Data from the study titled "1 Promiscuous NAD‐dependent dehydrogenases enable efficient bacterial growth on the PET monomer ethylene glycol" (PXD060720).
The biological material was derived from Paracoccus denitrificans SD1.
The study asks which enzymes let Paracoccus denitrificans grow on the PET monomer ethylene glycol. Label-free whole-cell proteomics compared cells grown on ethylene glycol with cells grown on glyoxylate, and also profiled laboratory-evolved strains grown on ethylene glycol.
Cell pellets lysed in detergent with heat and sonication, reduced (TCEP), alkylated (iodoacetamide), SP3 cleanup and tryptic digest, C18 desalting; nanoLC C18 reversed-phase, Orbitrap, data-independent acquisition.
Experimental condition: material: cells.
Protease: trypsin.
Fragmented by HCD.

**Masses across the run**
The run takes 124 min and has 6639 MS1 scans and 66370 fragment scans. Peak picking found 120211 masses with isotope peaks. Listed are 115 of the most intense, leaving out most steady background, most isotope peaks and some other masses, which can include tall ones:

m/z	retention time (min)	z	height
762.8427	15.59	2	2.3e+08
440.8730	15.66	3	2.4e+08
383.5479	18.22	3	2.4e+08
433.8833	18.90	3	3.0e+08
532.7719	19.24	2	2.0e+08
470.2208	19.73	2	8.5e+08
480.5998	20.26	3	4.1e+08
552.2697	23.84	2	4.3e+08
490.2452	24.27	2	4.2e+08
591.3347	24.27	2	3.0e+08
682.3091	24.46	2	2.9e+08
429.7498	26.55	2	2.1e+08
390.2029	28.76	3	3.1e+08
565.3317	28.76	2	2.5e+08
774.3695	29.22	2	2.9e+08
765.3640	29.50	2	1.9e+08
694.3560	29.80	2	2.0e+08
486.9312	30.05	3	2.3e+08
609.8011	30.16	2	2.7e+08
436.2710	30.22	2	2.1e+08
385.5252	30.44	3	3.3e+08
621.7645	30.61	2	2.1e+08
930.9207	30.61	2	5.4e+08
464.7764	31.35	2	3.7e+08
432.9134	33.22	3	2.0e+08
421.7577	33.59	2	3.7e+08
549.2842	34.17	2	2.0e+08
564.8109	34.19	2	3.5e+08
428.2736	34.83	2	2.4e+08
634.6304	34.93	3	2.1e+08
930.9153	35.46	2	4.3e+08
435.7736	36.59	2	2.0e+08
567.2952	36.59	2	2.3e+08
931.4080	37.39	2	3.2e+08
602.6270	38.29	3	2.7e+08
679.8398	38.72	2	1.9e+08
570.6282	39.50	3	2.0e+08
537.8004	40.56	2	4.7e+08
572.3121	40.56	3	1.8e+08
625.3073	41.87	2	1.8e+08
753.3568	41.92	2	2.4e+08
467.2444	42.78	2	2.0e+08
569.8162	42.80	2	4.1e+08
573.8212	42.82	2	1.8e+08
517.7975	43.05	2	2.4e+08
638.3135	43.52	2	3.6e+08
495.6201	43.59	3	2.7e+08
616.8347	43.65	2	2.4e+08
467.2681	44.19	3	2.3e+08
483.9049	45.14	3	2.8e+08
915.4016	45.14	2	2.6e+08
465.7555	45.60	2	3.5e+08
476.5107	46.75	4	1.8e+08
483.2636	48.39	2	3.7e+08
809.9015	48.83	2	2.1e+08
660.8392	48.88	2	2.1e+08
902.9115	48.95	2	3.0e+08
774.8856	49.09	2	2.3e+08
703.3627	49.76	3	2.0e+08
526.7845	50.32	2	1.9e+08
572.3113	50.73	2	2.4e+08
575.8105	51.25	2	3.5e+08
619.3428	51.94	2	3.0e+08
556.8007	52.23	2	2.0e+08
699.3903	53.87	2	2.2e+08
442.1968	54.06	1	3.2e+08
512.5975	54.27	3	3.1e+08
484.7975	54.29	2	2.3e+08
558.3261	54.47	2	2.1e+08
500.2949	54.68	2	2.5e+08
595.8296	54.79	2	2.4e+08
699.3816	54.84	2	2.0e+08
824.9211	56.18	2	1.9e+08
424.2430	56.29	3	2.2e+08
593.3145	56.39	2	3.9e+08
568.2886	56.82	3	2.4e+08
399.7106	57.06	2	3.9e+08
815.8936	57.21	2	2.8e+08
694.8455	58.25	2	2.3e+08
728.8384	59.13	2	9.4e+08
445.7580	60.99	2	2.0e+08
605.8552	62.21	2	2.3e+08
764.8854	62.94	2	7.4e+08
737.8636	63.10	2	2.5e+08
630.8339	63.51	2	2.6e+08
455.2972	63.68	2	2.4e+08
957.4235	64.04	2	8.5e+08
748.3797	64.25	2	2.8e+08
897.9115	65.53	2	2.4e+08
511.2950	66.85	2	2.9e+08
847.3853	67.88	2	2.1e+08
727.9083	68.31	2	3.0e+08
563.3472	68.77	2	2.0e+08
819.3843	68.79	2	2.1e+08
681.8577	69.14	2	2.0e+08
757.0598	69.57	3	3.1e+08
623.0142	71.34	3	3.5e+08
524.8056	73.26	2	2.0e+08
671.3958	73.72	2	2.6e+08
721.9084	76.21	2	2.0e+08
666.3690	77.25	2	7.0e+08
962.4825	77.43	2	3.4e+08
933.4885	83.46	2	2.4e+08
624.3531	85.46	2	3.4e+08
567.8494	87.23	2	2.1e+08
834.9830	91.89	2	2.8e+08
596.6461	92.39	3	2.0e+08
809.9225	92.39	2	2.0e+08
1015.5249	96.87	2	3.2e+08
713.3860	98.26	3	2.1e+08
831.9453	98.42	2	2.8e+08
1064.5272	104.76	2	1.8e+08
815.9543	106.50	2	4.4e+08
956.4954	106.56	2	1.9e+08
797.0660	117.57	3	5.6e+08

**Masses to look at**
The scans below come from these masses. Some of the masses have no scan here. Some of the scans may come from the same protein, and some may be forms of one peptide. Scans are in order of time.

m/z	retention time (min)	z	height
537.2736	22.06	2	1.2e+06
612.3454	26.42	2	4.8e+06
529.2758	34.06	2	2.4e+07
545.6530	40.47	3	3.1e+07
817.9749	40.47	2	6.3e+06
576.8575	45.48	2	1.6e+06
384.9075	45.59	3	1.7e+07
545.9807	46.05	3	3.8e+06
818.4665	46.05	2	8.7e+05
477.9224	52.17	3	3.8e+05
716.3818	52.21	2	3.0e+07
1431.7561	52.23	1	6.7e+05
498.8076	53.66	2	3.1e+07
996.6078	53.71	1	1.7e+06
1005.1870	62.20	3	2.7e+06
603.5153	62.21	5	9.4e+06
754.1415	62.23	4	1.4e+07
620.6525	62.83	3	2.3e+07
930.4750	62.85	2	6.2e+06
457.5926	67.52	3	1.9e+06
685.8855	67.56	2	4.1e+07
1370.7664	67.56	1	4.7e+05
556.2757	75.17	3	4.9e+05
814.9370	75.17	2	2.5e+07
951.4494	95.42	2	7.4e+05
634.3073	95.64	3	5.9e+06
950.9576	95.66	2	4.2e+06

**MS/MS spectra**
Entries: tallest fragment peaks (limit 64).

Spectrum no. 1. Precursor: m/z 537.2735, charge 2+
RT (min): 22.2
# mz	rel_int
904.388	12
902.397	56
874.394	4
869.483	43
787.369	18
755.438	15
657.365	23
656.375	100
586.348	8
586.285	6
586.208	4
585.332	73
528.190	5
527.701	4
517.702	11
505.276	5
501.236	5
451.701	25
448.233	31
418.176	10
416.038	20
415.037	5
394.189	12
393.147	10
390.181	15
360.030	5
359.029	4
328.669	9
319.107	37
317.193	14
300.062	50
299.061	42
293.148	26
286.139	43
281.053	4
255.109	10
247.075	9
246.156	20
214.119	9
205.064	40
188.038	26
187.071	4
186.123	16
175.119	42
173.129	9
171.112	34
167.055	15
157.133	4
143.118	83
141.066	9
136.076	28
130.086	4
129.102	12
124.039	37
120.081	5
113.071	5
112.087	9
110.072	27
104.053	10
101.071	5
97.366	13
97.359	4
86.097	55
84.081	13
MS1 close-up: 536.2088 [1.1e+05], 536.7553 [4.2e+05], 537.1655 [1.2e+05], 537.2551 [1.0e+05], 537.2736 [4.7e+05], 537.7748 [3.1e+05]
Top hit: GM(+15.99)NVAPIEAR 99%
From: Ribose-phosphate pyrophosphokinase (prs, A1B8P5)
Fragment ions: y1 +R 175.119 | y2 +A 246.156 | y5 +PIE 585.332 | y6 +A 656.375 | y7 +V 755.438 | y8 +N 869.483 | b2 +GM(+15.99) 205.064 | b3 +N 319.107 | b4 +V 418.176 | b2-64 141.066 | b3-64 255.109 | a4 390.181 | precursor-64^2+ 505.276 | imm L/I 86.097 | imm M 104.053 | imm R-17 112.087
Looks chimeric with: AVDMAHMAAR (2+), giving b2 171.112 | b3 286.139 | y3 317.193 | y4 448.233 | y7 787.369 | y8 902.397

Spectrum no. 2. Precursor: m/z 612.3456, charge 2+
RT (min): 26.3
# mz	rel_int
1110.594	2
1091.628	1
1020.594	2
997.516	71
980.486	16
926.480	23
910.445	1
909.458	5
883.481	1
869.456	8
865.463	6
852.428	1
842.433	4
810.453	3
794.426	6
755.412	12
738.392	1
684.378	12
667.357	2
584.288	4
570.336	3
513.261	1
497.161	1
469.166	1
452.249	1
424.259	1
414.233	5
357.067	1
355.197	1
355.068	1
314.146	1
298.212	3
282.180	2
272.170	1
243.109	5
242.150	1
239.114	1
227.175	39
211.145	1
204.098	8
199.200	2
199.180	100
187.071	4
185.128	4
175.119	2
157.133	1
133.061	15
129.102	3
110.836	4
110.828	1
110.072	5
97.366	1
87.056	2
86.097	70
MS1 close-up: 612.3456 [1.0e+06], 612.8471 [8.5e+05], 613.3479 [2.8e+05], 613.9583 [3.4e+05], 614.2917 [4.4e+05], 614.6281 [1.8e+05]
Top hit: LIAGNANRPLAN 99%
From: Ribose-phosphate pyrophosphokinase (prs, A1B8P5)
Fragment ions: y1 +N 133.061 | y2 +A 204.098 | y4 +PL 414.233 | y5 +R 570.336 | y6 +N 684.378 | y7 +A 755.412 | y8 +N 869.456 | y9 +G 926.480 | y10 +A 997.516 | y11 +I 1110.594 | b2 +LI 227.175 | b3 +A 298.212 | b8 810.453 | b10 +PL 1020.594 | b11 +A 1091.628 | y2-17 187.071 | y6-17 667.357 | y7-17 738.392 | y8-17 852.428 | y9-17 909.458 | y10-17 980.486 | b5-17 452.249 | a2 199.180 | internal-IA-28 157.133 | internal-IA 185.128 | internal-PL 211.145 | internal-IAG 242.150 | internal-AGN 243.109 | internal-PLA 282.180 | internal-AGNA 314.146 | imm L/I 86.097 | imm N 87.056

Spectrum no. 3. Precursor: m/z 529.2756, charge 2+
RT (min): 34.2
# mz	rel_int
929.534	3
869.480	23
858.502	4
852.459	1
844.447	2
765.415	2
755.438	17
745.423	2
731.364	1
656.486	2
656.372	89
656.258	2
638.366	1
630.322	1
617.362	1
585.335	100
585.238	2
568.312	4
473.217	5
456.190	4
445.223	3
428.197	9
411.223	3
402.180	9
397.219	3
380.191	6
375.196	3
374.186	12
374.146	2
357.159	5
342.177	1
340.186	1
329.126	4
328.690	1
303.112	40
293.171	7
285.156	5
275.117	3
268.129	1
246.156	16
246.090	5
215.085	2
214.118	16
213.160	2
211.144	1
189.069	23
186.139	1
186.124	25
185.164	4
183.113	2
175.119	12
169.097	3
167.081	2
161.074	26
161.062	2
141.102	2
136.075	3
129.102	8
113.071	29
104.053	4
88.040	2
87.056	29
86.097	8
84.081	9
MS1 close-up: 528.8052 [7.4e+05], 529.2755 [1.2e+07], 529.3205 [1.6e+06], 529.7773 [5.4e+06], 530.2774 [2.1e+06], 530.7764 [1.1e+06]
Relative to scan 1, this peptide measures about 16.00 Da lighter. The peaks in common include that scan's y1, y2, y5, y6, y7 and y8. Moved by the same mass: that scan's b2 to 189.069, b3 to 303.112, b4 to 402.180.
Top hit: GMNVAPIEAR 99%
From: Ribose-phosphate pyrophosphokinase (prs, A1B8P5)
Fragment ions: y1 +R 175.119 | y2 +A 246.156 | y3 +E 375.196 | y5 +PI 585.335 | y5^2+ 293.171 | y6 +A 656.372 | y6^2+ 328.690 | y7 +V 755.438 | y8 +N 869.480 | b2 +GM 189.069 | b3 +N 303.112 | b4 +V 402.180 | b5 +A 473.217 | y5-17 568.312 | y6-18 638.366 | y8-17 852.459 | b5-17 456.190 | a2 161.074 | a3 275.117 | a4 374.186 | a5 445.223 | internal-AP-28 141.102 | internal-AP 169.097 | internal-NV-28 186.124 | internal-PI 211.144 | internal-NV 214.118 | internal-MN 246.090 | internal-NVA 285.156 | internal-PIE 340.186 | internal-APIE 411.223 | imm L/I 86.097 | imm N 87.056 | imm M 104.053

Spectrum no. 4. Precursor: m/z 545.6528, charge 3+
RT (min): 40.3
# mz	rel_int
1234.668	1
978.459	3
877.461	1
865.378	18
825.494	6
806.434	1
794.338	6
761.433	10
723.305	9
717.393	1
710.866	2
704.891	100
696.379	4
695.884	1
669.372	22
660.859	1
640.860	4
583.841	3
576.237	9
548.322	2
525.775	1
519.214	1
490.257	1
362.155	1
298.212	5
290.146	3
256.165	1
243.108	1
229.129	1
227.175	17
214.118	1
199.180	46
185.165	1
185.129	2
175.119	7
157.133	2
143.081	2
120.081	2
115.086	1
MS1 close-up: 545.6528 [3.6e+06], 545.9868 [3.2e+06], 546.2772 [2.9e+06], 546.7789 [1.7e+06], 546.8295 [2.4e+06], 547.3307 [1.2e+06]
Relative to scan 2, this peptide measures about 411.26 Da heavier. The peaks in common include that scan's b2 and b3. Shifted by that mass: scan 2's y4 to 825.494 (y8 here).
Top hit: LIAGNANRPLANAIAR 99%
From: Ribose-phosphate pyrophosphokinase (prs, A1B8P5)
Fragment ions: y1 +R 175.119 | y8 825.494 | y10^2+ +NR 548.322 | y11^2+ +A 583.841 | y12^2+ +N 640.860 | y13^2+ +G 669.372 | y14^2+ +A 704.891 | y15^2+ +I 761.433 | b2 +LI 227.175 | b3 +A 298.212 | y2-17 229.129 | y13-17^2+ 660.859 | y14-17^2+ 696.379 | a2 199.180 | internal-IA-28 157.133 | internal-IA 185.129 | internal-AGN 243.108 | internal-AIA 256.165

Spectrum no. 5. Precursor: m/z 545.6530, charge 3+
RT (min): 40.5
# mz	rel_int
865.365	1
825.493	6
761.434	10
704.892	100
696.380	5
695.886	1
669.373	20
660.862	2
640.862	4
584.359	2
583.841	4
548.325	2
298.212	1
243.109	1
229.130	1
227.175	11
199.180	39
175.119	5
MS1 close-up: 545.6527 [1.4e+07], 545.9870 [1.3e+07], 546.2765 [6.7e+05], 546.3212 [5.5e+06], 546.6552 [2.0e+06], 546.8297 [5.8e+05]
The same precursor as scan 4 and at about the same time. Recurring here: scan 4's y1, y8, y10^2+, y11^2+, y12^2+, y13^2+, y14^2+ and y15^2+.
Top hit: LIAGNANRPLANAIAR 99%
From: Ribose-phosphate pyrophosphokinase (prs, A1B8P5)
Fragment ions: y1 +R 175.119 | y8 825.493 | y10^2+ +NR 548.325 | y11^2+ +A 583.841 | y12^2+ +N 640.862 | y13^2+ +G 669.373 | y14^2+ +A 704.892 | y15^2+ +I 761.434 | b2 +LI 227.175 | b3 +A 298.212 | y2-17 229.130 | y13-17^2+ 660.862 | y14-17^2+ 696.380 | a2 199.180 | internal-AGN 243.109

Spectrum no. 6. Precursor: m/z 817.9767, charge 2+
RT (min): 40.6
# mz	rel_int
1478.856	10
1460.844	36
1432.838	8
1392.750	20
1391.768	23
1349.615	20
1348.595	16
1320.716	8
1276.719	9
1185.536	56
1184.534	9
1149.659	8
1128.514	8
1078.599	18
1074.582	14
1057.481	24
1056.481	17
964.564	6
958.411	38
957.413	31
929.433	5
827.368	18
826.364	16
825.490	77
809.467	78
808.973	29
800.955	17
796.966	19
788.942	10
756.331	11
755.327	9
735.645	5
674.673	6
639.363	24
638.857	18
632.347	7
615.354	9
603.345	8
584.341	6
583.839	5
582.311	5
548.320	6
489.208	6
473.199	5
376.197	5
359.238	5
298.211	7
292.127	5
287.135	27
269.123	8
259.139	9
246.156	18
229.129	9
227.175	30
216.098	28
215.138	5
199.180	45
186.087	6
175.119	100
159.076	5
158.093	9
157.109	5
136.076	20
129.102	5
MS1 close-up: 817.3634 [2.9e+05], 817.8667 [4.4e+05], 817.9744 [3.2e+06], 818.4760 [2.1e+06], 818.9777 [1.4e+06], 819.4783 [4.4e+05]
Same neutral mass as scan 5, at another charge and at about the same time. Shared peaks include that scan's b2, b3, y1, y8, y10^2+ and y11^2+.
Top hit: LIAGNANRPLANAIAR 99%
From: Ribose-phosphate pyrophosphokinase (prs, A1B8P5)
Fragment ions: y1 +R 175.119 | y2 +A 246.156 | y3 +I 359.238 | y6 +ANA 615.354 | y8 +PL 825.490 | y10^2+ +NR 548.320 | y11^2+ +A 583.839 | b2 +LI 227.175 | b3 +A 298.211 | b12^2+ 603.345 | b13 +A 1276.719 | b13^2+ 638.857 | b15 +IA 1460.844 | y1-18 157.109 | y1-17 158.093 | y2-17 229.129 | y9-17 964.564 | y10-17 1078.599 | y12-17^2+ 632.347 | y13-17 1320.716 | a2 199.180 | a15 1432.838 | precursor-18^2+ 808.973 | precursor-17^2+ 809.467 | internal-NA 186.087 | y11^2+ isotope 584.341 | b13^2+ isotope 639.363

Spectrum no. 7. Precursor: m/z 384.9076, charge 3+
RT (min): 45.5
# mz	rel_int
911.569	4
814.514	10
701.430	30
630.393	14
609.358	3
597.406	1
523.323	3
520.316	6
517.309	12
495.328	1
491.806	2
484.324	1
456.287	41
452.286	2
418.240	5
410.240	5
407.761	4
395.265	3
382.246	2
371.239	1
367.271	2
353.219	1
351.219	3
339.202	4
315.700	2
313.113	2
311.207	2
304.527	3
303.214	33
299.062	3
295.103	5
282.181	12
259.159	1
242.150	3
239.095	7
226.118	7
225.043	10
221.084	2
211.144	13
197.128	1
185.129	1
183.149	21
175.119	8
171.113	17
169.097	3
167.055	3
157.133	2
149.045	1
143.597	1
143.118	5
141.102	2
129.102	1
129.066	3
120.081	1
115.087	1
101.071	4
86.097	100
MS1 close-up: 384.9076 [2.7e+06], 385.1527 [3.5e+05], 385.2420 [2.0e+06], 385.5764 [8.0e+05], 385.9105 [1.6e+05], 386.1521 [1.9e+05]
Top hit: IGAPLAIVDKR 99%
From: Ribose-phosphate pyrophosphokinase (prs, A1B8P5)
Fragment ions: y1 +R 175.119 | y2 +K 303.214 | y3 +D 418.240 | y4 +V 517.309 | y4^2+ 259.159 | y5 +I 630.393 | y5^2+ 315.700 | y6 +A 701.430 | y6^2+ 351.219 | y7 +L 814.514 | y7^2+ 407.761 | y8 +P 911.569 | y8^2+ 456.287 | y8^3+ 304.527 | y9^2+ +A 491.806 | y10^2+ +G 520.316 | b2 +IG 171.113 | b3 +A 242.150 | b4 +P 339.202 | b5 +L 452.286 | b6 +A 523.323 | y2-17^2+ 143.597 | a2 143.118 | a4 311.207 | a6 495.328 | internal-GA-28 101.071 | internal-GA 129.066 | internal-AP-28 141.102 | internal-LA-28 157.133 | internal-AP 169.097 | internal-PL-28 183.149 | internal-LA 185.129 | internal-PL 211.144 | internal-GAP 226.118 | internal-APL 282.181 | internal-APLA 353.219 | internal-PLAI 395.265 | internal-PLAIVD 609.358 | imm L/I 86.097

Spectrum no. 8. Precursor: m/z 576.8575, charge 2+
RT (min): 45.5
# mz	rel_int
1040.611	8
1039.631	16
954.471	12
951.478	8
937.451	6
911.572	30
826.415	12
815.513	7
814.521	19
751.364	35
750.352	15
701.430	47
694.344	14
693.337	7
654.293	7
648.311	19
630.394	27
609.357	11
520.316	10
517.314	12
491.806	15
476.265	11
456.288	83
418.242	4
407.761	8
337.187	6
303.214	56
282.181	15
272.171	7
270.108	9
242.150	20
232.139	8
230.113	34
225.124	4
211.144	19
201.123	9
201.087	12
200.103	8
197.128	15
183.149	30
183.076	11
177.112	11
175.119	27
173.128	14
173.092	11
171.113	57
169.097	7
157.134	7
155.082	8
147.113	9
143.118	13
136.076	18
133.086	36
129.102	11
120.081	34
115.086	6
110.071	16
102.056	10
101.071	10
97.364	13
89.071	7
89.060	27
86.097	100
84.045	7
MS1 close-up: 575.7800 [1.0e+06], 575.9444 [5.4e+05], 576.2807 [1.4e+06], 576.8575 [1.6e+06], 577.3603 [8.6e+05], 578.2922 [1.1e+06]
The same neutral mass as scan 7, at another charge and at about the same time. Shared peaks include scan 7's y5, y6, y7, y7^2+, y8, y8^2+, y9^2+ and y10^2+.
Top hit: IGAPLAIVDKR 99%
From: Ribose-phosphate pyrophosphokinase (prs, A1B8P5)
Fragment ions: y1 +R 175.119 | y2 +K 303.214 | y3 +D 418.242 | y4 +V 517.314 | y5 +I 630.394 | y6 +A 701.430 | y7 +L 814.521 | y7^2+ 407.761 | y8 +P 911.572 | y8^2+ 456.288 | y9^2+ +A 491.806 | y10 +G 1039.631 | y10^2+ 520.316 | b2 +IG 171.113 | b3 +A 242.150 | a2 143.118 | internal-AP 169.097 | internal-PL-28 183.149 | internal-PL 211.144 | internal-APL 282.181 | imm L/I 86.097

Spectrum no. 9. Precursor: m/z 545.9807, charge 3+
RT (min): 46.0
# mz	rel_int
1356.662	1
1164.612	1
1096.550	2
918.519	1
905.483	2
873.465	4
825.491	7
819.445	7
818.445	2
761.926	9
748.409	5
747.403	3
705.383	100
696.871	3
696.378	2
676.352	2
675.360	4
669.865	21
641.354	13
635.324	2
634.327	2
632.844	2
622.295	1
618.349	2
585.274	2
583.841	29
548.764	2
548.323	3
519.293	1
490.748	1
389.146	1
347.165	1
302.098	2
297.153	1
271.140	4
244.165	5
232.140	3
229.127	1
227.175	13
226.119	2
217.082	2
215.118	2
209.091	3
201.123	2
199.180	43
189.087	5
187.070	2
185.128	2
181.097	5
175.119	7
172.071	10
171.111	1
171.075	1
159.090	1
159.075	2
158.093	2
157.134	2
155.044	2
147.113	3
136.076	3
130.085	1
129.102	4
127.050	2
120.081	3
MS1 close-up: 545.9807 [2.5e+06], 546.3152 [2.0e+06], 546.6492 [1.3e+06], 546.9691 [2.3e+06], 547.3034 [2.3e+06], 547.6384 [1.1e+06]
Against scan 6, the neutral mass is about 0.98 Da heavier. Recurring here: that scan's b2, y1, y8, y10^2+ and y11^2+.
Top hit: LIAGN(+0.98)ANRPLANAIAR 99%
From: Ribose-phosphate pyrophosphokinase (prs, A1B8P5)
Fragment ions: y1 +R 175.119 | y8 825.491 | y10^2+ +NR 548.323 | y11^2+ +A 583.841 | y12^2+ +N(+0.98) 641.354 | y13^2+ +G 669.865 | y14^2+ +A 705.383 | y15^2+ +I 761.926 | b2 +LI 227.175 | y1-17 158.093 | y2-17 229.127 | y12-17^2+ 632.844 | y14-17^2+ 696.871 | a2 199.180 | internal-IA-28 157.134 | internal-N(+0.98)A-28 159.075 | internal-IA 185.128 | internal-N(+0.98)A 187.070

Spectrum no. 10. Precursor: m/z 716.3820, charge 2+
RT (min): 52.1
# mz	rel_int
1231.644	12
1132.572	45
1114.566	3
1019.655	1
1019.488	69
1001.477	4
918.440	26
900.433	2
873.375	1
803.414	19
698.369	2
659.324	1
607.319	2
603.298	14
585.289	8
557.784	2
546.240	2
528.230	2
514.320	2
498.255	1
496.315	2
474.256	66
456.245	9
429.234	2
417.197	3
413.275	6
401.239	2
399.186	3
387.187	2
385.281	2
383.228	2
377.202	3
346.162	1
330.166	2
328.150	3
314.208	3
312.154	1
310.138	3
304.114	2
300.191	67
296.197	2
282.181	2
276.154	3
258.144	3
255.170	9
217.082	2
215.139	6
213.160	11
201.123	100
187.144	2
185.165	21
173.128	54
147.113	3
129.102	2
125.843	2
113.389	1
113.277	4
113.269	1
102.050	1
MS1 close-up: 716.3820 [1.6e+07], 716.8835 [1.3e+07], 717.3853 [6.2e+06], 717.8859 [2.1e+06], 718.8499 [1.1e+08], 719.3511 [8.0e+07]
Top hit: SLVITDSIEPTEK 99%
From: Ribose-phosphate pyrophosphokinase (prs, A1B8P5)
Fragment ions: y1 +K 147.113 | y2 +E 276.154 | y3 +T 377.202 | y4 +P 474.256 | y5 +E 603.298 | y7 +SI 803.414 | y8 +D 918.440 | y9 +T 1019.488 | y10 +I 1132.572 | y11 +V 1231.644 | b2 +SL 201.123 | b3 +V 300.191 | b4 +I 413.275 | b5 +T 514.320 | y1-18 129.102 | y2-18 258.144 | y4-18 456.245 | y5-18 585.289 | y8-18 900.433 | y9-18 1001.477 | y10-18 1114.566 | y10-18^2+ 557.784 | y11-18^2+ 607.319 | b3-18 282.181 | b5-18 496.315 | b7-18 698.369 | a2 173.128 | a4 385.281 | internal-LV-28 185.165 | internal-IT-28 187.144 | internal-LV 213.160 | internal-IT 215.139 | internal-TD 217.082 | internal-VIT-18 296.197 | internal-TDS 304.114 | internal-EPT-18 310.138 | internal-ITD-18 312.154 | internal-VIT 314.208 | internal-EPT 328.150 | internal-ITD 330.166 | internal-ITDS 417.197 | internal-VITD 429.234

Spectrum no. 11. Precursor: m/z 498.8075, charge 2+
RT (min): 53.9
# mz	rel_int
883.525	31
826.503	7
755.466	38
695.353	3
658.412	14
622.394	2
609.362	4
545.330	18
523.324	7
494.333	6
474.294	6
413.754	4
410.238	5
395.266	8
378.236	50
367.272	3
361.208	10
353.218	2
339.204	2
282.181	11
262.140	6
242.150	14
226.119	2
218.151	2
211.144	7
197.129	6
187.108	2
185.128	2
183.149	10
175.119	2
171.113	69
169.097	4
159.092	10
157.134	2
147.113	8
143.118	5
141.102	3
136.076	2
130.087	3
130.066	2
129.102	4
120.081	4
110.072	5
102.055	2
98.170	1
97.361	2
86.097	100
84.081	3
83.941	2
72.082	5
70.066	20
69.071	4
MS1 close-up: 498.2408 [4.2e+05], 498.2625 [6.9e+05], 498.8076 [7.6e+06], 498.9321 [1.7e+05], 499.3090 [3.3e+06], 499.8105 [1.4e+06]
Relative to scan 8, the neutral mass is about 156.10 Da lighter. Recurring here: scan 8's b2 and b3. Shifted by that mass: scan 8's y2 to 147.113 (y1 here), y3 to 262.140 (y2 here), y4 to 361.208 (y3 here), y5 to 474.294 (y4 here), y6 to 545.330 (y5 here).
Top hit: IGAPLAIVDK 99%
From: Ribose-phosphate pyrophosphokinase (prs, A1B8P5)
Fragment ions: y1 +K 147.113 | y2 +D 262.140 | y3 +V 361.208 | y4 +I 474.294 | y5 +A 545.330 | y6 +L 658.412 | y7 +P 755.466 | y7^2+ 378.236 | y8 +A 826.503 | y8^2+ 413.754 | y9 +G 883.525 | b2 +IG 171.113 | b3 +A 242.150 | b4 +P 339.204 | b6 +LA 523.324 | y1-18 129.102 | y1-17 130.087 | a2 143.118 | internal-AP-28 141.102 | internal-LA-28 157.134 | internal-AP 169.097 | internal-PL-28 183.149 | internal-LA 185.128 | internal-PL 211.144 | internal-GAP 226.119 | internal-APL 282.181 | internal-APLA 353.218 | internal-PLAI 395.266 | internal-PLAIV 494.333 | internal-PLAIVD 609.362 | imm P 70.066 | imm V 72.082 | imm K-17 84.081 | imm L/I 86.097

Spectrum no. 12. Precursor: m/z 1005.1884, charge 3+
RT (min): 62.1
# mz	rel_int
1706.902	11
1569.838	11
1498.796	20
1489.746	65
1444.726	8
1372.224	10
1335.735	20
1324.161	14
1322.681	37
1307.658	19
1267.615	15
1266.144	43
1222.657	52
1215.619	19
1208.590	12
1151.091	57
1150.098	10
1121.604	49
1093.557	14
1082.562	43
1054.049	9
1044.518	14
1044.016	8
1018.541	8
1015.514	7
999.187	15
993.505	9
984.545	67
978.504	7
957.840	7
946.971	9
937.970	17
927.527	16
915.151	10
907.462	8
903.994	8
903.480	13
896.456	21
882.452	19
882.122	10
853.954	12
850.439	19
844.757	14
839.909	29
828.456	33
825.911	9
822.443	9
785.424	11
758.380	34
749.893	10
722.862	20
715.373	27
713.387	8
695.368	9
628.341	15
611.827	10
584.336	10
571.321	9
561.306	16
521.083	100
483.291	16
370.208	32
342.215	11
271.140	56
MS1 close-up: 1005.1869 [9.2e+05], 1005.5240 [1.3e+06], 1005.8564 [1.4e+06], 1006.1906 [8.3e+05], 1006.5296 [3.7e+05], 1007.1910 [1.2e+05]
Top hit: AAQVLTEHGATEVHAYITHGVLSGPAVER 99%
From: Ribose-phosphate pyrophosphokinase (prs, A1B8P5)
Fragment ions: y5 571.321 | y6 +G 628.341 | y7 +S 715.373 | y8 +L 828.456 | y9 +V 927.527 | y10 +G 984.545 | y11 +H 1121.604 | y11^2+ 561.306 | y12 +T 1222.657 | y12^2+ 611.827 | y13 +I 1335.735 | y14 +Y 1498.796 | y14^2+ 749.893 | y15 +A 1569.838 | y15^2+ 785.424 | y16 +H 1706.902 | y16^2+ 853.954 | y17^2+ +V 903.480 | y19^2+ +TE 1018.541 | y20^2+ +A 1054.049 | y21^2+ +G 1082.562 | y22^2+ +H 1151.091 | y23^2+ +E 1215.619 | y24^2+ +T 1266.144 | y25^2+ +L 1322.681 | y26^2+ +V 1372.224 | b3 +AAQ 271.140 | b4 +V 370.208 | b5 +L 483.291 | b6 +T 584.336 | b7 +E 713.387 | b8 +H 850.439 | b9 +G 907.462 | b10 +A 978.504 | b12 +TE 1208.590 | b13 +V 1307.658 | b14 +H 1444.726 | b14^2+ 722.862 | b15^2+ +A 758.380 | b16^2+ +Y 839.909 | b17^2+ +I 896.456 | b18^2+ +T 946.971 | b19^2+ +H 1015.514 | b20^2+ +G 1044.016 | b21^2+ +V 1093.557 | b22^2+ +L 1150.098 | b7-18 695.368 | b18-18^2+ 937.970 | a4 342.215 | a8 822.443 | precursor-18^3+ 999.187 | b20^2+ isotope 1044.518

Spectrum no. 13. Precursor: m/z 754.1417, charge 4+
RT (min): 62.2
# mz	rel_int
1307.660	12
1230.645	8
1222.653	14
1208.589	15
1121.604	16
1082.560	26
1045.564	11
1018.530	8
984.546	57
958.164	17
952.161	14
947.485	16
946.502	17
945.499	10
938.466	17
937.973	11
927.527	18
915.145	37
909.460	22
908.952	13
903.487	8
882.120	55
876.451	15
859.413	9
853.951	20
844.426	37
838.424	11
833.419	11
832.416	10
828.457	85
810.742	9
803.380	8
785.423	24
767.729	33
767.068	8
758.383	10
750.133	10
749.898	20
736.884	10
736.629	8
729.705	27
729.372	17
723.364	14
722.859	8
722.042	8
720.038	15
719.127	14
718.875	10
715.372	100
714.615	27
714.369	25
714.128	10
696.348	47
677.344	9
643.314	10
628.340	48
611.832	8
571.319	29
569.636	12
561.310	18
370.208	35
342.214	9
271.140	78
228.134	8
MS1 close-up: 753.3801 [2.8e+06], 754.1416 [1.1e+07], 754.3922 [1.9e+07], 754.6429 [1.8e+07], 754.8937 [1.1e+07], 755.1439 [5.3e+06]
Same neutral mass as scan 12, at another charge and at about the same time. The peaks in common include that scan's y12, y12^2+, y14^2+, y15^2+, y16^2+, y17^2+, y19^2+ and y21^2+.
Top hit: AAQVLTEHGATEVHAYITHGVLSGPAVER 99%
From: Ribose-phosphate pyrophosphokinase (prs, A1B8P5)
Fragment ions: y5 571.319 | y6 +G 628.340 | y7 +S 715.372 | y8 +L 828.457 | y9 +V 927.527 | y10 +G 984.546 | y11 +H 1121.604 | y11^2+ 561.310 | y12 +T 1222.653 | y12^2+ 611.832 | y14^2+ +YI 749.898 | y15^2+ +A 785.423 | y16^2+ +H 853.951 | y16^3+ 569.636 | y17^2+ +V 903.487 | y19^2+ +TE 1018.530 | y21^2+ +GA 1082.560 | y21^3+ 722.042 | y22^3+ +H 767.729 | y23^3+ +E 810.742 | y24^3+ +T 844.426 | y25^3+ +L 882.120 | y26^3+ +V 915.145 | b3 +AAQ 271.140 | b4 +V 370.208 | b12 1208.589 | b13 +V 1307.660 | b14^2+ +H 722.859 | b15^2+ +A 758.383 | b19^3+ 677.344 | b20^3+ +G 696.348 | b21^3+ +V 729.372 | b22^3+ +L 767.068 | b8-17 833.419 | b18-18^2+ 937.973 | b18-17^2+ 938.466 | a4 342.214 | internal-QV 228.134 | b14^2+ isotope 723.364 | b21^3+ isotope 729.705

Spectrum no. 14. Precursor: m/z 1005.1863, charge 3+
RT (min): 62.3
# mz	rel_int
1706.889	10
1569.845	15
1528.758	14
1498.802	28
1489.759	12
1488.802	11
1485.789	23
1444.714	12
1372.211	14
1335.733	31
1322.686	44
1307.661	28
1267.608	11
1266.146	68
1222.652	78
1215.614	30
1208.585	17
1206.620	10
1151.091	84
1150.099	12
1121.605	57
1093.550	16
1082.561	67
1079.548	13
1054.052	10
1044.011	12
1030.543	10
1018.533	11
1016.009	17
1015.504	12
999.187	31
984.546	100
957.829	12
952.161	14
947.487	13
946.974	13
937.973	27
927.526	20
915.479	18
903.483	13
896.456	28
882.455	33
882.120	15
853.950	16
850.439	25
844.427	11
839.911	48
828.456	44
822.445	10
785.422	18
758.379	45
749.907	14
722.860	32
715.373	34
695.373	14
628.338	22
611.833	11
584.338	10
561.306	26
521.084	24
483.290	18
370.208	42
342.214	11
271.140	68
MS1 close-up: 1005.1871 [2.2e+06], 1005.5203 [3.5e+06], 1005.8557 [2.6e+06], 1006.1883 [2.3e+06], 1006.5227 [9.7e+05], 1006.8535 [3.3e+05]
Same neutral mass as scan 13, at another charge and at about the same time. Recurring here: that scan's y12, y12^2+, y14^2+, y15^2+, y16^2+, y17^2+, y19^2+ and y21^2+.
Top hit: AAQVLTEHGATEVHAYITHGVLSGPAVER 99%
From: Ribose-phosphate pyrophosphokinase (prs, A1B8P5)
Fragment ions: y6 628.338 | y7 +S 715.373 | y8 +L 828.456 | y9 +V 927.526 | y10 +G 984.546 | y11 +H 1121.605 | y11^2+ 561.306 | y12 +T 1222.652 | y12^2+ 611.833 | y13 +I 1335.733 | y14 +Y 1498.802 | y14^2+ 749.907 | y15 +A 1569.845 | y15^2+ 785.422 | y16 +H 1706.889 | y16^2+ 853.950 | y17^2+ +V 903.483 | y19^2+ +TE 1018.533 | y20^2+ +A 1054.052 | y21^2+ +G 1082.561 | y22^2+ +H 1151.091 | y23^2+ +E 1215.614 | y24^2+ +T 1266.146 | y25^2+ +L 1322.686 | y26^2+ +V 1372.211 | y27^3+ +Q 957.829 | b3 +AAQ 271.140 | b4 +V 370.208 | b5 +L 483.290 | b6 +T 584.338 | b8 +EH 850.439 | b11 +GAT 1079.548 | b12 +E 1208.585 | b13 +V 1307.661 | b14 +H 1444.714 | b14^2+ 722.860 | b15^2+ +A 758.379 | b16^2+ +Y 839.911 | b17^2+ +I 896.456 | b18^2+ +T 946.974 | b19^2+ +H 1015.504 | b20^2+ +G 1044.011 | b21^2+ +V 1093.550 | b22^2+ +L 1150.099 | b7-18 695.373 | b18-18^2+ 937.973 | a4 342.214 | a8 822.445 | precursor-18^3+ 999.187 | b19^2+ isotope 1016.009

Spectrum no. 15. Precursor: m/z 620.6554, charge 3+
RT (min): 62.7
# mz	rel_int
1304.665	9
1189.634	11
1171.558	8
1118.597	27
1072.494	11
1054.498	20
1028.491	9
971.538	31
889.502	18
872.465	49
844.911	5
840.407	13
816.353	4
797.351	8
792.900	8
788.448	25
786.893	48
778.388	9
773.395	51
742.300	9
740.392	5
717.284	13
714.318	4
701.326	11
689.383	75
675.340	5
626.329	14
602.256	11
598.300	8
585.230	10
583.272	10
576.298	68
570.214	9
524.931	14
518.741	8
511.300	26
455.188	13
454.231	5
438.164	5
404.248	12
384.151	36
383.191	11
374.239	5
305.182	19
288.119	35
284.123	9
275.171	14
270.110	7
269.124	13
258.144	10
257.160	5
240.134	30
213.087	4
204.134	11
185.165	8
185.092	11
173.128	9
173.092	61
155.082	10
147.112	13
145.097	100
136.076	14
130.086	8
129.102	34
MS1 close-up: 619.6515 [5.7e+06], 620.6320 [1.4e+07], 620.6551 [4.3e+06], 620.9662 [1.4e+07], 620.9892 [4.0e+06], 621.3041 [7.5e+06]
Top hit: EKPGEVAEMTVIGDVTGK 90%
From: Ribose-phosphate pyrophosphokinase (prs, A1B8P5)
Fragment ions: y1 +K 147.112 | y2 +G 204.134 | y3 +T 305.182 | y4 +V 404.248 | y6 +GD 576.298 | y7 +I 689.383 | y8 +V 788.448 | y9 +T 889.502 | b2 +EK 258.144 | b8 840.407 | b10 +MT 1072.494 | b11 +V 1171.558 | b15^2+ 778.388 | y1-18 129.102 | y1-17 130.086 | y9-17 872.465 | y16-18^2+ 792.900 | b2-18 240.134 | b10-18 1054.498 | internal-PGE 284.123 | internal-PGEV 383.191 | internal-PGEVA 454.231 | internal-PGEVAE 583.272
Looks chimeric with: TADPGNDAFVVFDHVQK (3+), giving b2 173.092 | y2 275.171 | b3 288.119 | y3 374.239 | y4 511.300 | b8 742.300 | y6 773.395 | y9 1118.597 | y10 1189.634 | y11 1304.665

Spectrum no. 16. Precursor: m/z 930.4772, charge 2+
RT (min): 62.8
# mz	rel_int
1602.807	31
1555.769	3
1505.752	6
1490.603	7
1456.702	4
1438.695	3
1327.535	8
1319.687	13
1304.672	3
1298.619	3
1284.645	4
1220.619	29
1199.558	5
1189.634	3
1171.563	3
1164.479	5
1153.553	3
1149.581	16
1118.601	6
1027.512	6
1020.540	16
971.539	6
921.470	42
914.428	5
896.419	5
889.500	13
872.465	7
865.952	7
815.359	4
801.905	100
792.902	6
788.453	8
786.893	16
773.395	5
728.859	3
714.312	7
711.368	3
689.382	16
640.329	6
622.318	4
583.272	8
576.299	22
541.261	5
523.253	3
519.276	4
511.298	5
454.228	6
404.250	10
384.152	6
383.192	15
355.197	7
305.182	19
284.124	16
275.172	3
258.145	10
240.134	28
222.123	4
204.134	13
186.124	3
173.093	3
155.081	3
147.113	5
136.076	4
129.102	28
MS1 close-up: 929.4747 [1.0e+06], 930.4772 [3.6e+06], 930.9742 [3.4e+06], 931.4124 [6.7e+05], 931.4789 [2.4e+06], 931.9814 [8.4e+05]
The same neutral mass as scan 15, at another charge and at about the same time. Shared peaks include that scan's y1, y2, y3, y4, y6, y7, y8 and y9.
Top hit: EKPGEVAEMTVIGDVTGK 99%
From: Ribose-phosphate pyrophosphokinase (prs, A1B8P5)
Fragment ions: y1 +K 147.113 | y2 +G 204.134 | y3 +T 305.182 | y4 +V 404.250 | y5 +D 519.276 | y6 +G 576.299 | y7 +I 689.382 | y8 +V 788.453 | y9 +T 889.500 | y10 +M 1020.540 | y11 +E 1149.581 | y12 +A 1220.619 | y13 +V 1319.687 | y15 +GE 1505.752 | y16 +P 1602.807 | y16^2+ 801.905 | y17^2+ +K 865.952 | b2 +EK 258.145 | b3 +P 355.197 | b5 +GE 541.261 | b6 +V 640.329 | b7 +A 711.368 | b11 1171.563 | b12 +I 1284.645 | b14 +GD 1456.702 | b14^2+ 728.859 | b15 +V 1555.769 | y1-18 129.102 | y2-18 186.124 | y9-17 872.465 | y16-18^2+ 792.902 | b2-18 240.134 | b5-18 523.253 | b6-18 622.318 | b11-18 1153.553 | b14-18 1438.695 | precursor-18^2+ 921.470 | internal-PG 155.081 | internal-PGE 284.124 | internal-PGEV 383.192 | internal-PGEVA 454.228 | internal-PGEVAE 583.272
Looks chimeric with: TADPGNDAFVVFDHVQK (2+), giving b2 173.093 | y2 275.172 | y4 511.298 | y6 773.395 | y9 1118.601 | y10 1189.634

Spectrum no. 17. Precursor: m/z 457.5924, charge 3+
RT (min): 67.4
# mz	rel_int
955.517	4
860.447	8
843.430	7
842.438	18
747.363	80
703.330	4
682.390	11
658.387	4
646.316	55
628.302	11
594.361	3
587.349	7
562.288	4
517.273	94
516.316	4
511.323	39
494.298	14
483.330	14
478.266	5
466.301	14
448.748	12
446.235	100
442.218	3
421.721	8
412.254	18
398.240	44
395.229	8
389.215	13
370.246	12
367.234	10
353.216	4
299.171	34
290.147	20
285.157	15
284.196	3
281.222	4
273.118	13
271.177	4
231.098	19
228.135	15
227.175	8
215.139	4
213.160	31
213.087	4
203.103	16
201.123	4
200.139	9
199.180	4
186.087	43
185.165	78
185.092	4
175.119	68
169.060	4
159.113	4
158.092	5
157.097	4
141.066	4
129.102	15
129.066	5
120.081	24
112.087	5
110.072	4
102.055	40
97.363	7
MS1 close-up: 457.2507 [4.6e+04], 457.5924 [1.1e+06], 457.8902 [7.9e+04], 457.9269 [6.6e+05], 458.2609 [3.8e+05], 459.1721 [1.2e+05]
Top hit: LVANLLTEAGVDR 99%
From: Ribose-phosphate pyrophosphokinase (prs, A1B8P5)
Fragment ions: y1 +R 175.119 | y2 +D 290.147 | y3 +V 389.215 | y4 +G 446.235 | y5 +A 517.273 | y6 +E 646.316 | y7 +T 747.363 | y8 +L 860.447 | b2 +LV 213.160 | b3 +A 284.196 | b4 +N 398.240 | b5 +L 511.323 | y1-17 158.092 | y2-17 273.118 | y6-18 628.302 | y8-18 842.438 | y8-18^2+ 421.721 | y9-18 955.517 | y9-18^2+ 478.266 | b5-17 494.298 | a2 185.165 | a4 370.246 | a5 483.330 | internal-AG 129.066 | internal-GV-28 129.102 | internal-GV 157.097 | internal-AN 186.087 | internal-LL-28 199.180 | internal-NL-28 200.139 | internal-TE-28 203.103 | internal-TE-18 213.087 | internal-LT 215.139 | internal-LL 227.175 | internal-NL 228.135 | internal-TE 231.098 | internal-VAN 285.157 | internal-ANL 299.171 | internal-ANLL 412.254 | imm E 102.055 | imm R-17 112.087

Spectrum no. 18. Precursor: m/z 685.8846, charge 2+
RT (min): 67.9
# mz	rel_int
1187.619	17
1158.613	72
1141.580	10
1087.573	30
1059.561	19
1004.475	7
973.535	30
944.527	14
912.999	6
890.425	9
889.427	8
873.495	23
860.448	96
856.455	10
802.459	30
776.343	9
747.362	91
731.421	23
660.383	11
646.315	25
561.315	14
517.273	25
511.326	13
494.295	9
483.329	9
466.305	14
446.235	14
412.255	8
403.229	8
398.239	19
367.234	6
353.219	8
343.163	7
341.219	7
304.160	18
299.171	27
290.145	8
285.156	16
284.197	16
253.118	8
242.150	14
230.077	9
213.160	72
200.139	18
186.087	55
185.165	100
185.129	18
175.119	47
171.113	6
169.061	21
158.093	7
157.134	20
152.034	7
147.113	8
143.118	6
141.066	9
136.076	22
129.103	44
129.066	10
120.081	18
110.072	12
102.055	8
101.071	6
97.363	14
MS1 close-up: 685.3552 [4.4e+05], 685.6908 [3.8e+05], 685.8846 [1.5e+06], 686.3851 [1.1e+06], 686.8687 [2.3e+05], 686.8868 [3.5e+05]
The same neutral mass as scan 17, at another charge and at about the same time. The peaks in common include that scan's b5, y1, y2, y4, y5, y6, y7 and y8.
Top hit: LVANLLTEAGVDR 99%
From: Ribose-phosphate pyrophosphokinase (prs, A1B8P5)
Fragment ions: y1 +R 175.119 | y2 +D 290.145 | y4 +GV 446.235 | y5 +A 517.273 | y6 +E 646.315 | y7 +T 747.362 | y8 +L 860.448 | y9 +L 973.535 | y10 +N 1087.573 | y11 +A 1158.613 | b2 +LV 213.160 | b3 +A 284.197 | b4 +N 398.239 | b5 +L 511.326 | y1-17 158.093 | y11-17 1141.580 | b5-17 494.295 | a2 185.165 | a5 483.329 | internal-AG-28 101.071 | internal-AG 129.066 | internal-VA-28 143.118 | internal-VA 171.113 | internal-AN 186.087 | internal-VAN 285.156 | internal-ANL 299.171 | internal-NLL 341.219 | internal-AGVD 343.163 | internal-ANLL 412.255 | imm E 102.055

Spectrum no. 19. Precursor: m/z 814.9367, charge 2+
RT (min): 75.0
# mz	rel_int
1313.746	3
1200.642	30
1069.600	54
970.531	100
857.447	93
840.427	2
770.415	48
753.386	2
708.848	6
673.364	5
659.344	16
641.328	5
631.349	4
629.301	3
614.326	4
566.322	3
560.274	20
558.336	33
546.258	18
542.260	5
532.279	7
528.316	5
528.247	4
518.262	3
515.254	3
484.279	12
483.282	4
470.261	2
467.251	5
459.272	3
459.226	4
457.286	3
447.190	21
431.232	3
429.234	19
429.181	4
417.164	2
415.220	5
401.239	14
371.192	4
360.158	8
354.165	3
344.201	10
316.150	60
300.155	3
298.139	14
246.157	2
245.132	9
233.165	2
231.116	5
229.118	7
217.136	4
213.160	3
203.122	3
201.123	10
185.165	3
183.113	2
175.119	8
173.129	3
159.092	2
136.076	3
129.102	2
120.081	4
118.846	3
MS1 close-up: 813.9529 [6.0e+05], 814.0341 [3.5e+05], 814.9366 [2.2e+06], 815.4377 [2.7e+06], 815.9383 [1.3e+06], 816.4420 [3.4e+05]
Top hit: LSDLMVISPDVGGVAR 99%
From: Ribose-phosphate pyrophosphokinase (prs, A1B8P5)
Fragment ions: y1 +R 175.119 | y2 +A 246.157 | y5 +GGV 459.272 | y6 +V 558.336 | y7 +D 673.364 | y8 +P 770.415 | y9 +S 857.447 | y10 +I 970.531 | y11 +V 1069.600 | y12 +M 1200.642 | b2 +LS 201.123 | b3 +D 316.150 | b4 +L 429.234 | b5 +M 560.274 | b6 +V 659.344 | y8-17 753.386 | y9-17 840.427 | b2-18 183.113 | b3-18 298.139 | b5-18 542.260 | b6-18 641.328 | a2 173.129 | a4 401.239 | a5 532.279 | a6 631.349 | internal-VI-28 185.165 | internal-MV-28 203.122 | internal-VI 213.160 | internal-LM-28 217.136 | internal-DL 229.118 | internal-MV 231.116 | internal-LM 245.132 | internal-LMV 344.201 | internal-DLM 360.158 | internal-MVIS 431.232 | internal-SDLM 447.190 | internal-LMVI 457.286 | internal-DLMV 459.226

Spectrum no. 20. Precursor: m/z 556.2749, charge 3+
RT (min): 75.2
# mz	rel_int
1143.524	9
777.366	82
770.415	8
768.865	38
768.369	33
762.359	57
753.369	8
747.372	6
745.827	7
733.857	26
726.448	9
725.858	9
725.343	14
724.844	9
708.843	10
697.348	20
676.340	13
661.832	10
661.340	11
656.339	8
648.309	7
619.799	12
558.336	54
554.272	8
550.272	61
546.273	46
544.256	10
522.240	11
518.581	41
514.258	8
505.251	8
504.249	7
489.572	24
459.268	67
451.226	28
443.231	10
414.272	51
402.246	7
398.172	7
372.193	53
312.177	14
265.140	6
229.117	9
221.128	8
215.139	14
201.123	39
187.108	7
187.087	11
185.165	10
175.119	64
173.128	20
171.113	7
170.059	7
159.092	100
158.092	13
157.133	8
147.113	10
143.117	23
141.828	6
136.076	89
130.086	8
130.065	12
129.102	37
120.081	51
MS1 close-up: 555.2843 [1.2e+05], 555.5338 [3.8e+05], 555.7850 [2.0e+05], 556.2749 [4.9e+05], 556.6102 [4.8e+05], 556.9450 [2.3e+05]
Against scan 19, the neutral mass is about 37.94 Da heavier. Shared peaks include that scan's b2, y1, y5 and y6.
Top hit: LSDLMVISPDVGGVAR, carrying a calcium ion in place of two protons (+37.947 Da) at an undetermined site 90%
From: Ribose-phosphate pyrophosphokinase (prs, A1B8P5)
Fragment ions: y1 +R 175.119 | y4 +GVA 402.246 | y5 +G 459.268 | y6 +V 558.336 | y11^2+ 554.272 | y12^2+ +M 619.799 | y13^2+ +L 676.340 | y13^3+ 451.226 | y14^2+ +D 733.857 | y14^3+ 489.572 | y15^2+ +S 777.366 | y15^3+ 518.581 | b2 +LS 201.123 | y1-17 158.092 | y14-18^2+ 724.844 | y14-17^2+ 725.343 | y15-18^2+ 768.369 | a2 173.128 | precursor-18^3+ 550.272 | y15-18^2+ isotope 768.865

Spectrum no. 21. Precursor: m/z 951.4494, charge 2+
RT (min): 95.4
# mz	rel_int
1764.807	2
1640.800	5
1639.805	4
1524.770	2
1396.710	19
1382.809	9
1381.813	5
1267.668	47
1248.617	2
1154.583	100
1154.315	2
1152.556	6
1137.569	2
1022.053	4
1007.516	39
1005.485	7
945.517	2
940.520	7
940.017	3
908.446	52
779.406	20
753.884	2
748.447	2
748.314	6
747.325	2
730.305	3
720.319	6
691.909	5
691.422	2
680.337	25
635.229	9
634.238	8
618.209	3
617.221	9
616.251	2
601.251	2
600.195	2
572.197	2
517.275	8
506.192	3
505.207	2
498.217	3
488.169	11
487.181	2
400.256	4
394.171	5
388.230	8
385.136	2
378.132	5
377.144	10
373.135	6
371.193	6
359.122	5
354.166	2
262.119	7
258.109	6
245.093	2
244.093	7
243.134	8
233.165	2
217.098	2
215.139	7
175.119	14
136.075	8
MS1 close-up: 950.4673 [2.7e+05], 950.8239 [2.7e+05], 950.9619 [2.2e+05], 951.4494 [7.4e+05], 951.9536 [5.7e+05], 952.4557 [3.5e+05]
Top hit: FN(+0.98)DQEIFVEVYENVR 55%; or anything else 45%
From: Ribose-phosphate pyrophosphokinase (prs, A1B8P5), if the peptide is right
Fragment ions: y1 +R 175.119 | y3 +NV 388.230 | y4 +E 517.275 | y5 +Y 680.337 | y6 +V 779.406 | y7 +E 908.446 | y8 +V 1007.516 | y9 +F 1154.583 | y10 +I 1267.668 | y11 +E 1396.710 | y12 +Q 1524.770 | y13 +D 1639.805 | b3 +FN(+0.98)D 378.132 | b4 +Q 506.192 | b5 +E 635.229 | b6 +I 748.314 | y12-18^2+ 753.884 | b2-18 245.093 | b5-18 617.221 | b5-17 618.209 | b6-18 730.305 | a6 720.319 | internal-EI-28 215.139 | internal-EI 243.134 | internal-DQ 244.093 | internal-QE 258.109 | internal-N(+0.98)DQ 359.122 | internal-QEI 371.193 | internal-DQE 373.135 | imm Y 136.075 | y13 isotope 1640.800

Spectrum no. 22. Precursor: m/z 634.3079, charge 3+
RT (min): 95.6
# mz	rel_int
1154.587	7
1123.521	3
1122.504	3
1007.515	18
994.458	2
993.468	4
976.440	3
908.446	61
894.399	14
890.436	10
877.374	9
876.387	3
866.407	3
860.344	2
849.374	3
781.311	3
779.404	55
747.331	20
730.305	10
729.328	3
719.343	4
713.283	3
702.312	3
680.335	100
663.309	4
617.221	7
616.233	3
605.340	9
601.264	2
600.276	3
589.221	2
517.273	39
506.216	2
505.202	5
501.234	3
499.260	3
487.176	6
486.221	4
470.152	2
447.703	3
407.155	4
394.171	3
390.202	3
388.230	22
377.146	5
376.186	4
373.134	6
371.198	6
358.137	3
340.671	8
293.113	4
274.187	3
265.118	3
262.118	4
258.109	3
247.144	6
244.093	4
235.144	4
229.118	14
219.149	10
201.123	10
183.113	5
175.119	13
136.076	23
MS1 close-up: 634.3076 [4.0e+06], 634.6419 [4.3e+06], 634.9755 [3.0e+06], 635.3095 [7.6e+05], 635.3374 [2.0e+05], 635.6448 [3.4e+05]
Top hit: FNDQEIFVEVYENVR 99%
From: Ribose-phosphate pyrophosphokinase (prs, A1B8P5)
Fragment ions: y1 +R 175.119 | y2 +V 274.187 | y3 +N 388.230 | y4 +E 517.273 | y5 +Y 680.335 | y5^2+ 340.671 | y6 +V 779.404 | y6^2+ 390.202 | y7 +E 908.446 | y8 +V 1007.515 | y9 +F 1154.587 | b2 +FN 262.118 | b3 +D 377.146 | b4 +Q 505.202 | b6 +EI 747.331 | b7 +F 894.399 | b8 +V 993.468 | b9 +E 1122.504 | y4-18 499.260 | y5-17 663.309 | y7-18 890.436 | b5-18 616.233 | b5-17 617.221 | b6-17 730.305 | b7-18 876.387 | b7-17 877.374 | b8-17 976.440 | a7 866.407 | internal-VE-28 201.123 | internal-FV-28 219.149 | internal-VE 229.118 | internal-DQ 244.093 | internal-FV 247.144 | internal-QE 258.109 | internal-YE-28 265.118 | internal-YE 293.113 | internal-NDQ 358.137 | internal-DQE 373.134 | internal-FVE 376.186 | internal-YEN 407.155 | internal-DQEI 486.221 | internal-NDQE 487.176 | imm Y 136.076

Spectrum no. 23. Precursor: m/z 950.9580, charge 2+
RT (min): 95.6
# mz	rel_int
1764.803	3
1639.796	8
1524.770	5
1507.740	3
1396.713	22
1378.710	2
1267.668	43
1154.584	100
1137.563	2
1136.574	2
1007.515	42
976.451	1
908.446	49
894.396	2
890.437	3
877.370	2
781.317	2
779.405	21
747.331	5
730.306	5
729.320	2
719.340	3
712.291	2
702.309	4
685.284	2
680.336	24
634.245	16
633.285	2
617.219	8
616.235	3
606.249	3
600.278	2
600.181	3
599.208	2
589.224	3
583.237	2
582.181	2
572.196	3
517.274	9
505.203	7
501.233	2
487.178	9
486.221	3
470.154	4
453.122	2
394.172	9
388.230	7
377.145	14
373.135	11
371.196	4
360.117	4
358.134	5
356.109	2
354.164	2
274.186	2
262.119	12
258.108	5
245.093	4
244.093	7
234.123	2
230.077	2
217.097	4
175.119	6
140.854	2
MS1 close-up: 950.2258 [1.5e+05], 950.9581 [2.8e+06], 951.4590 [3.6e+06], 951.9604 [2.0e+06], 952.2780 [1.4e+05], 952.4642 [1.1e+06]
The same neutral mass as scan 22, at another charge and at about the same time. The peaks in common include that scan's y2, y3, y4, y5, y6, y7, y8 and y9.
Top hit: FNDQEIFVEVYENVR 99%
From: Ribose-phosphate pyrophosphokinase (prs, A1B8P5)
Fragment ions: y1 +R 175.119 | y2 +V 274.186 | y3 +N 388.230 | y4 +E 517.274 | y5 +Y 680.336 | y6 +V 779.405 | y7 +E 908.446 | y8 +V 1007.515 | y9 +F 1154.584 | y10 +I 1267.668 | y11 +E 1396.713 | y12 +Q 1524.770 | y13 +D 1639.796 | b2 +FN 262.119 | b3 +D 377.145 | b4 +Q 505.203 | b5 +E 634.245 | b6 +I 747.331 | b7 +F 894.396 | y7-18 890.437 | y9-18 1136.574 | y9-17 1137.563 | y11-18 1378.710 | y12-17 1507.740 | b2-17 245.093 | b3-17 360.117 | b5-18 616.235 | b5-17 617.219 | b6-18 729.320 | b6-17 730.306 | b7-17 877.370 | a2 234.123 | a5 606.249 | a6 719.340 | internal-ND 230.077 | internal-DQ 244.093 | internal-QE 258.108 | internal-NDQ 358.134 | internal-DQE 373.135 | internal-DQEI 486.221 | internal-NDQE 487.178

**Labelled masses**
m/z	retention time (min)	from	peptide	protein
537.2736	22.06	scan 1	GM(+15.99)NVAPIEAR	prs
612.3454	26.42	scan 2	LIAGNANRPLAN	prs
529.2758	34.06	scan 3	GMNVAPIEAR	prs
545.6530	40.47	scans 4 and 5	LIAGNANRPLANAIAR	prs
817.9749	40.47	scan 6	LIAGNANRPLANAIAR	prs
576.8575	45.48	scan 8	IGAPLAIVDKR	prs
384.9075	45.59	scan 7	IGAPLAIVDKR	prs
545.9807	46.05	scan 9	LIAGN(+0.98)ANRPLANAIAR	prs
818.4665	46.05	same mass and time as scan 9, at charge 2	LIAGN(+0.98)ANRPLANAIAR	prs
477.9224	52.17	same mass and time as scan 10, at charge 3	SLVITDSIEPTEK	prs
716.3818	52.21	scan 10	SLVITDSIEPTEK	prs
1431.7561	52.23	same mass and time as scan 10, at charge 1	SLVITDSIEPTEK	prs
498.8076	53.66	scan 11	IGAPLAIVDK	prs
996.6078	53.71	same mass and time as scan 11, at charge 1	IGAPLAIVDK	prs
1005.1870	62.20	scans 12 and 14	AAQVLTEHGATEVHAYITHGVLSGPAVER	prs
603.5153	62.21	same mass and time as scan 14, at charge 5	AAQVLTEHGATEVHAYITHGVLSGPAVER	prs
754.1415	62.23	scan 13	AAQVLTEHGATEVHAYITHGVLSGPAVER	prs
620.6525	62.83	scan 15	EKPGEVAEMTVIGDVTGK	prs
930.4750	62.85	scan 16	EKPGEVAEMTVIGDVTGK	prs
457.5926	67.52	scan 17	LVANLLTEAGVDR	prs
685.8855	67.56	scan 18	LVANLLTEAGVDR	prs
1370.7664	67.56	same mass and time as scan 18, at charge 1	LVANLLTEAGVDR	prs
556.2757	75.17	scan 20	LSDLMVISPDVGGVAR with a calcium ion in place of two protons (+37.947 Da) (unlocalised)	prs
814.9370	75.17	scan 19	LSDLMVISPDVGGVAR	prs
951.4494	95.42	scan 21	FN(+0.98)DQEIFVEVYENVR (uncertain)	prs, if the peptide is right
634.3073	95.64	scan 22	FNDQEIFVEVYENVR	prs
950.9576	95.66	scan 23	FNDQEIFVEVYENVR	prs

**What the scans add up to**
- Scans 1, 2, 3, 4, 5, 6, 7, 8, 9, 10, 11, 12, 13, 14, 15, 16, 17, 18, 19, 20, 22 and 23: 11 peptides of Ribose-phosphate pyrophosphokinase (prs, A1B8P5). These scans cover residues 9-24, 31-40, 44-58, 120-132, 172-187, 195-205, 207-224, 242-270 and 278-290 of its 339 residues. Scan 21 may belong here too.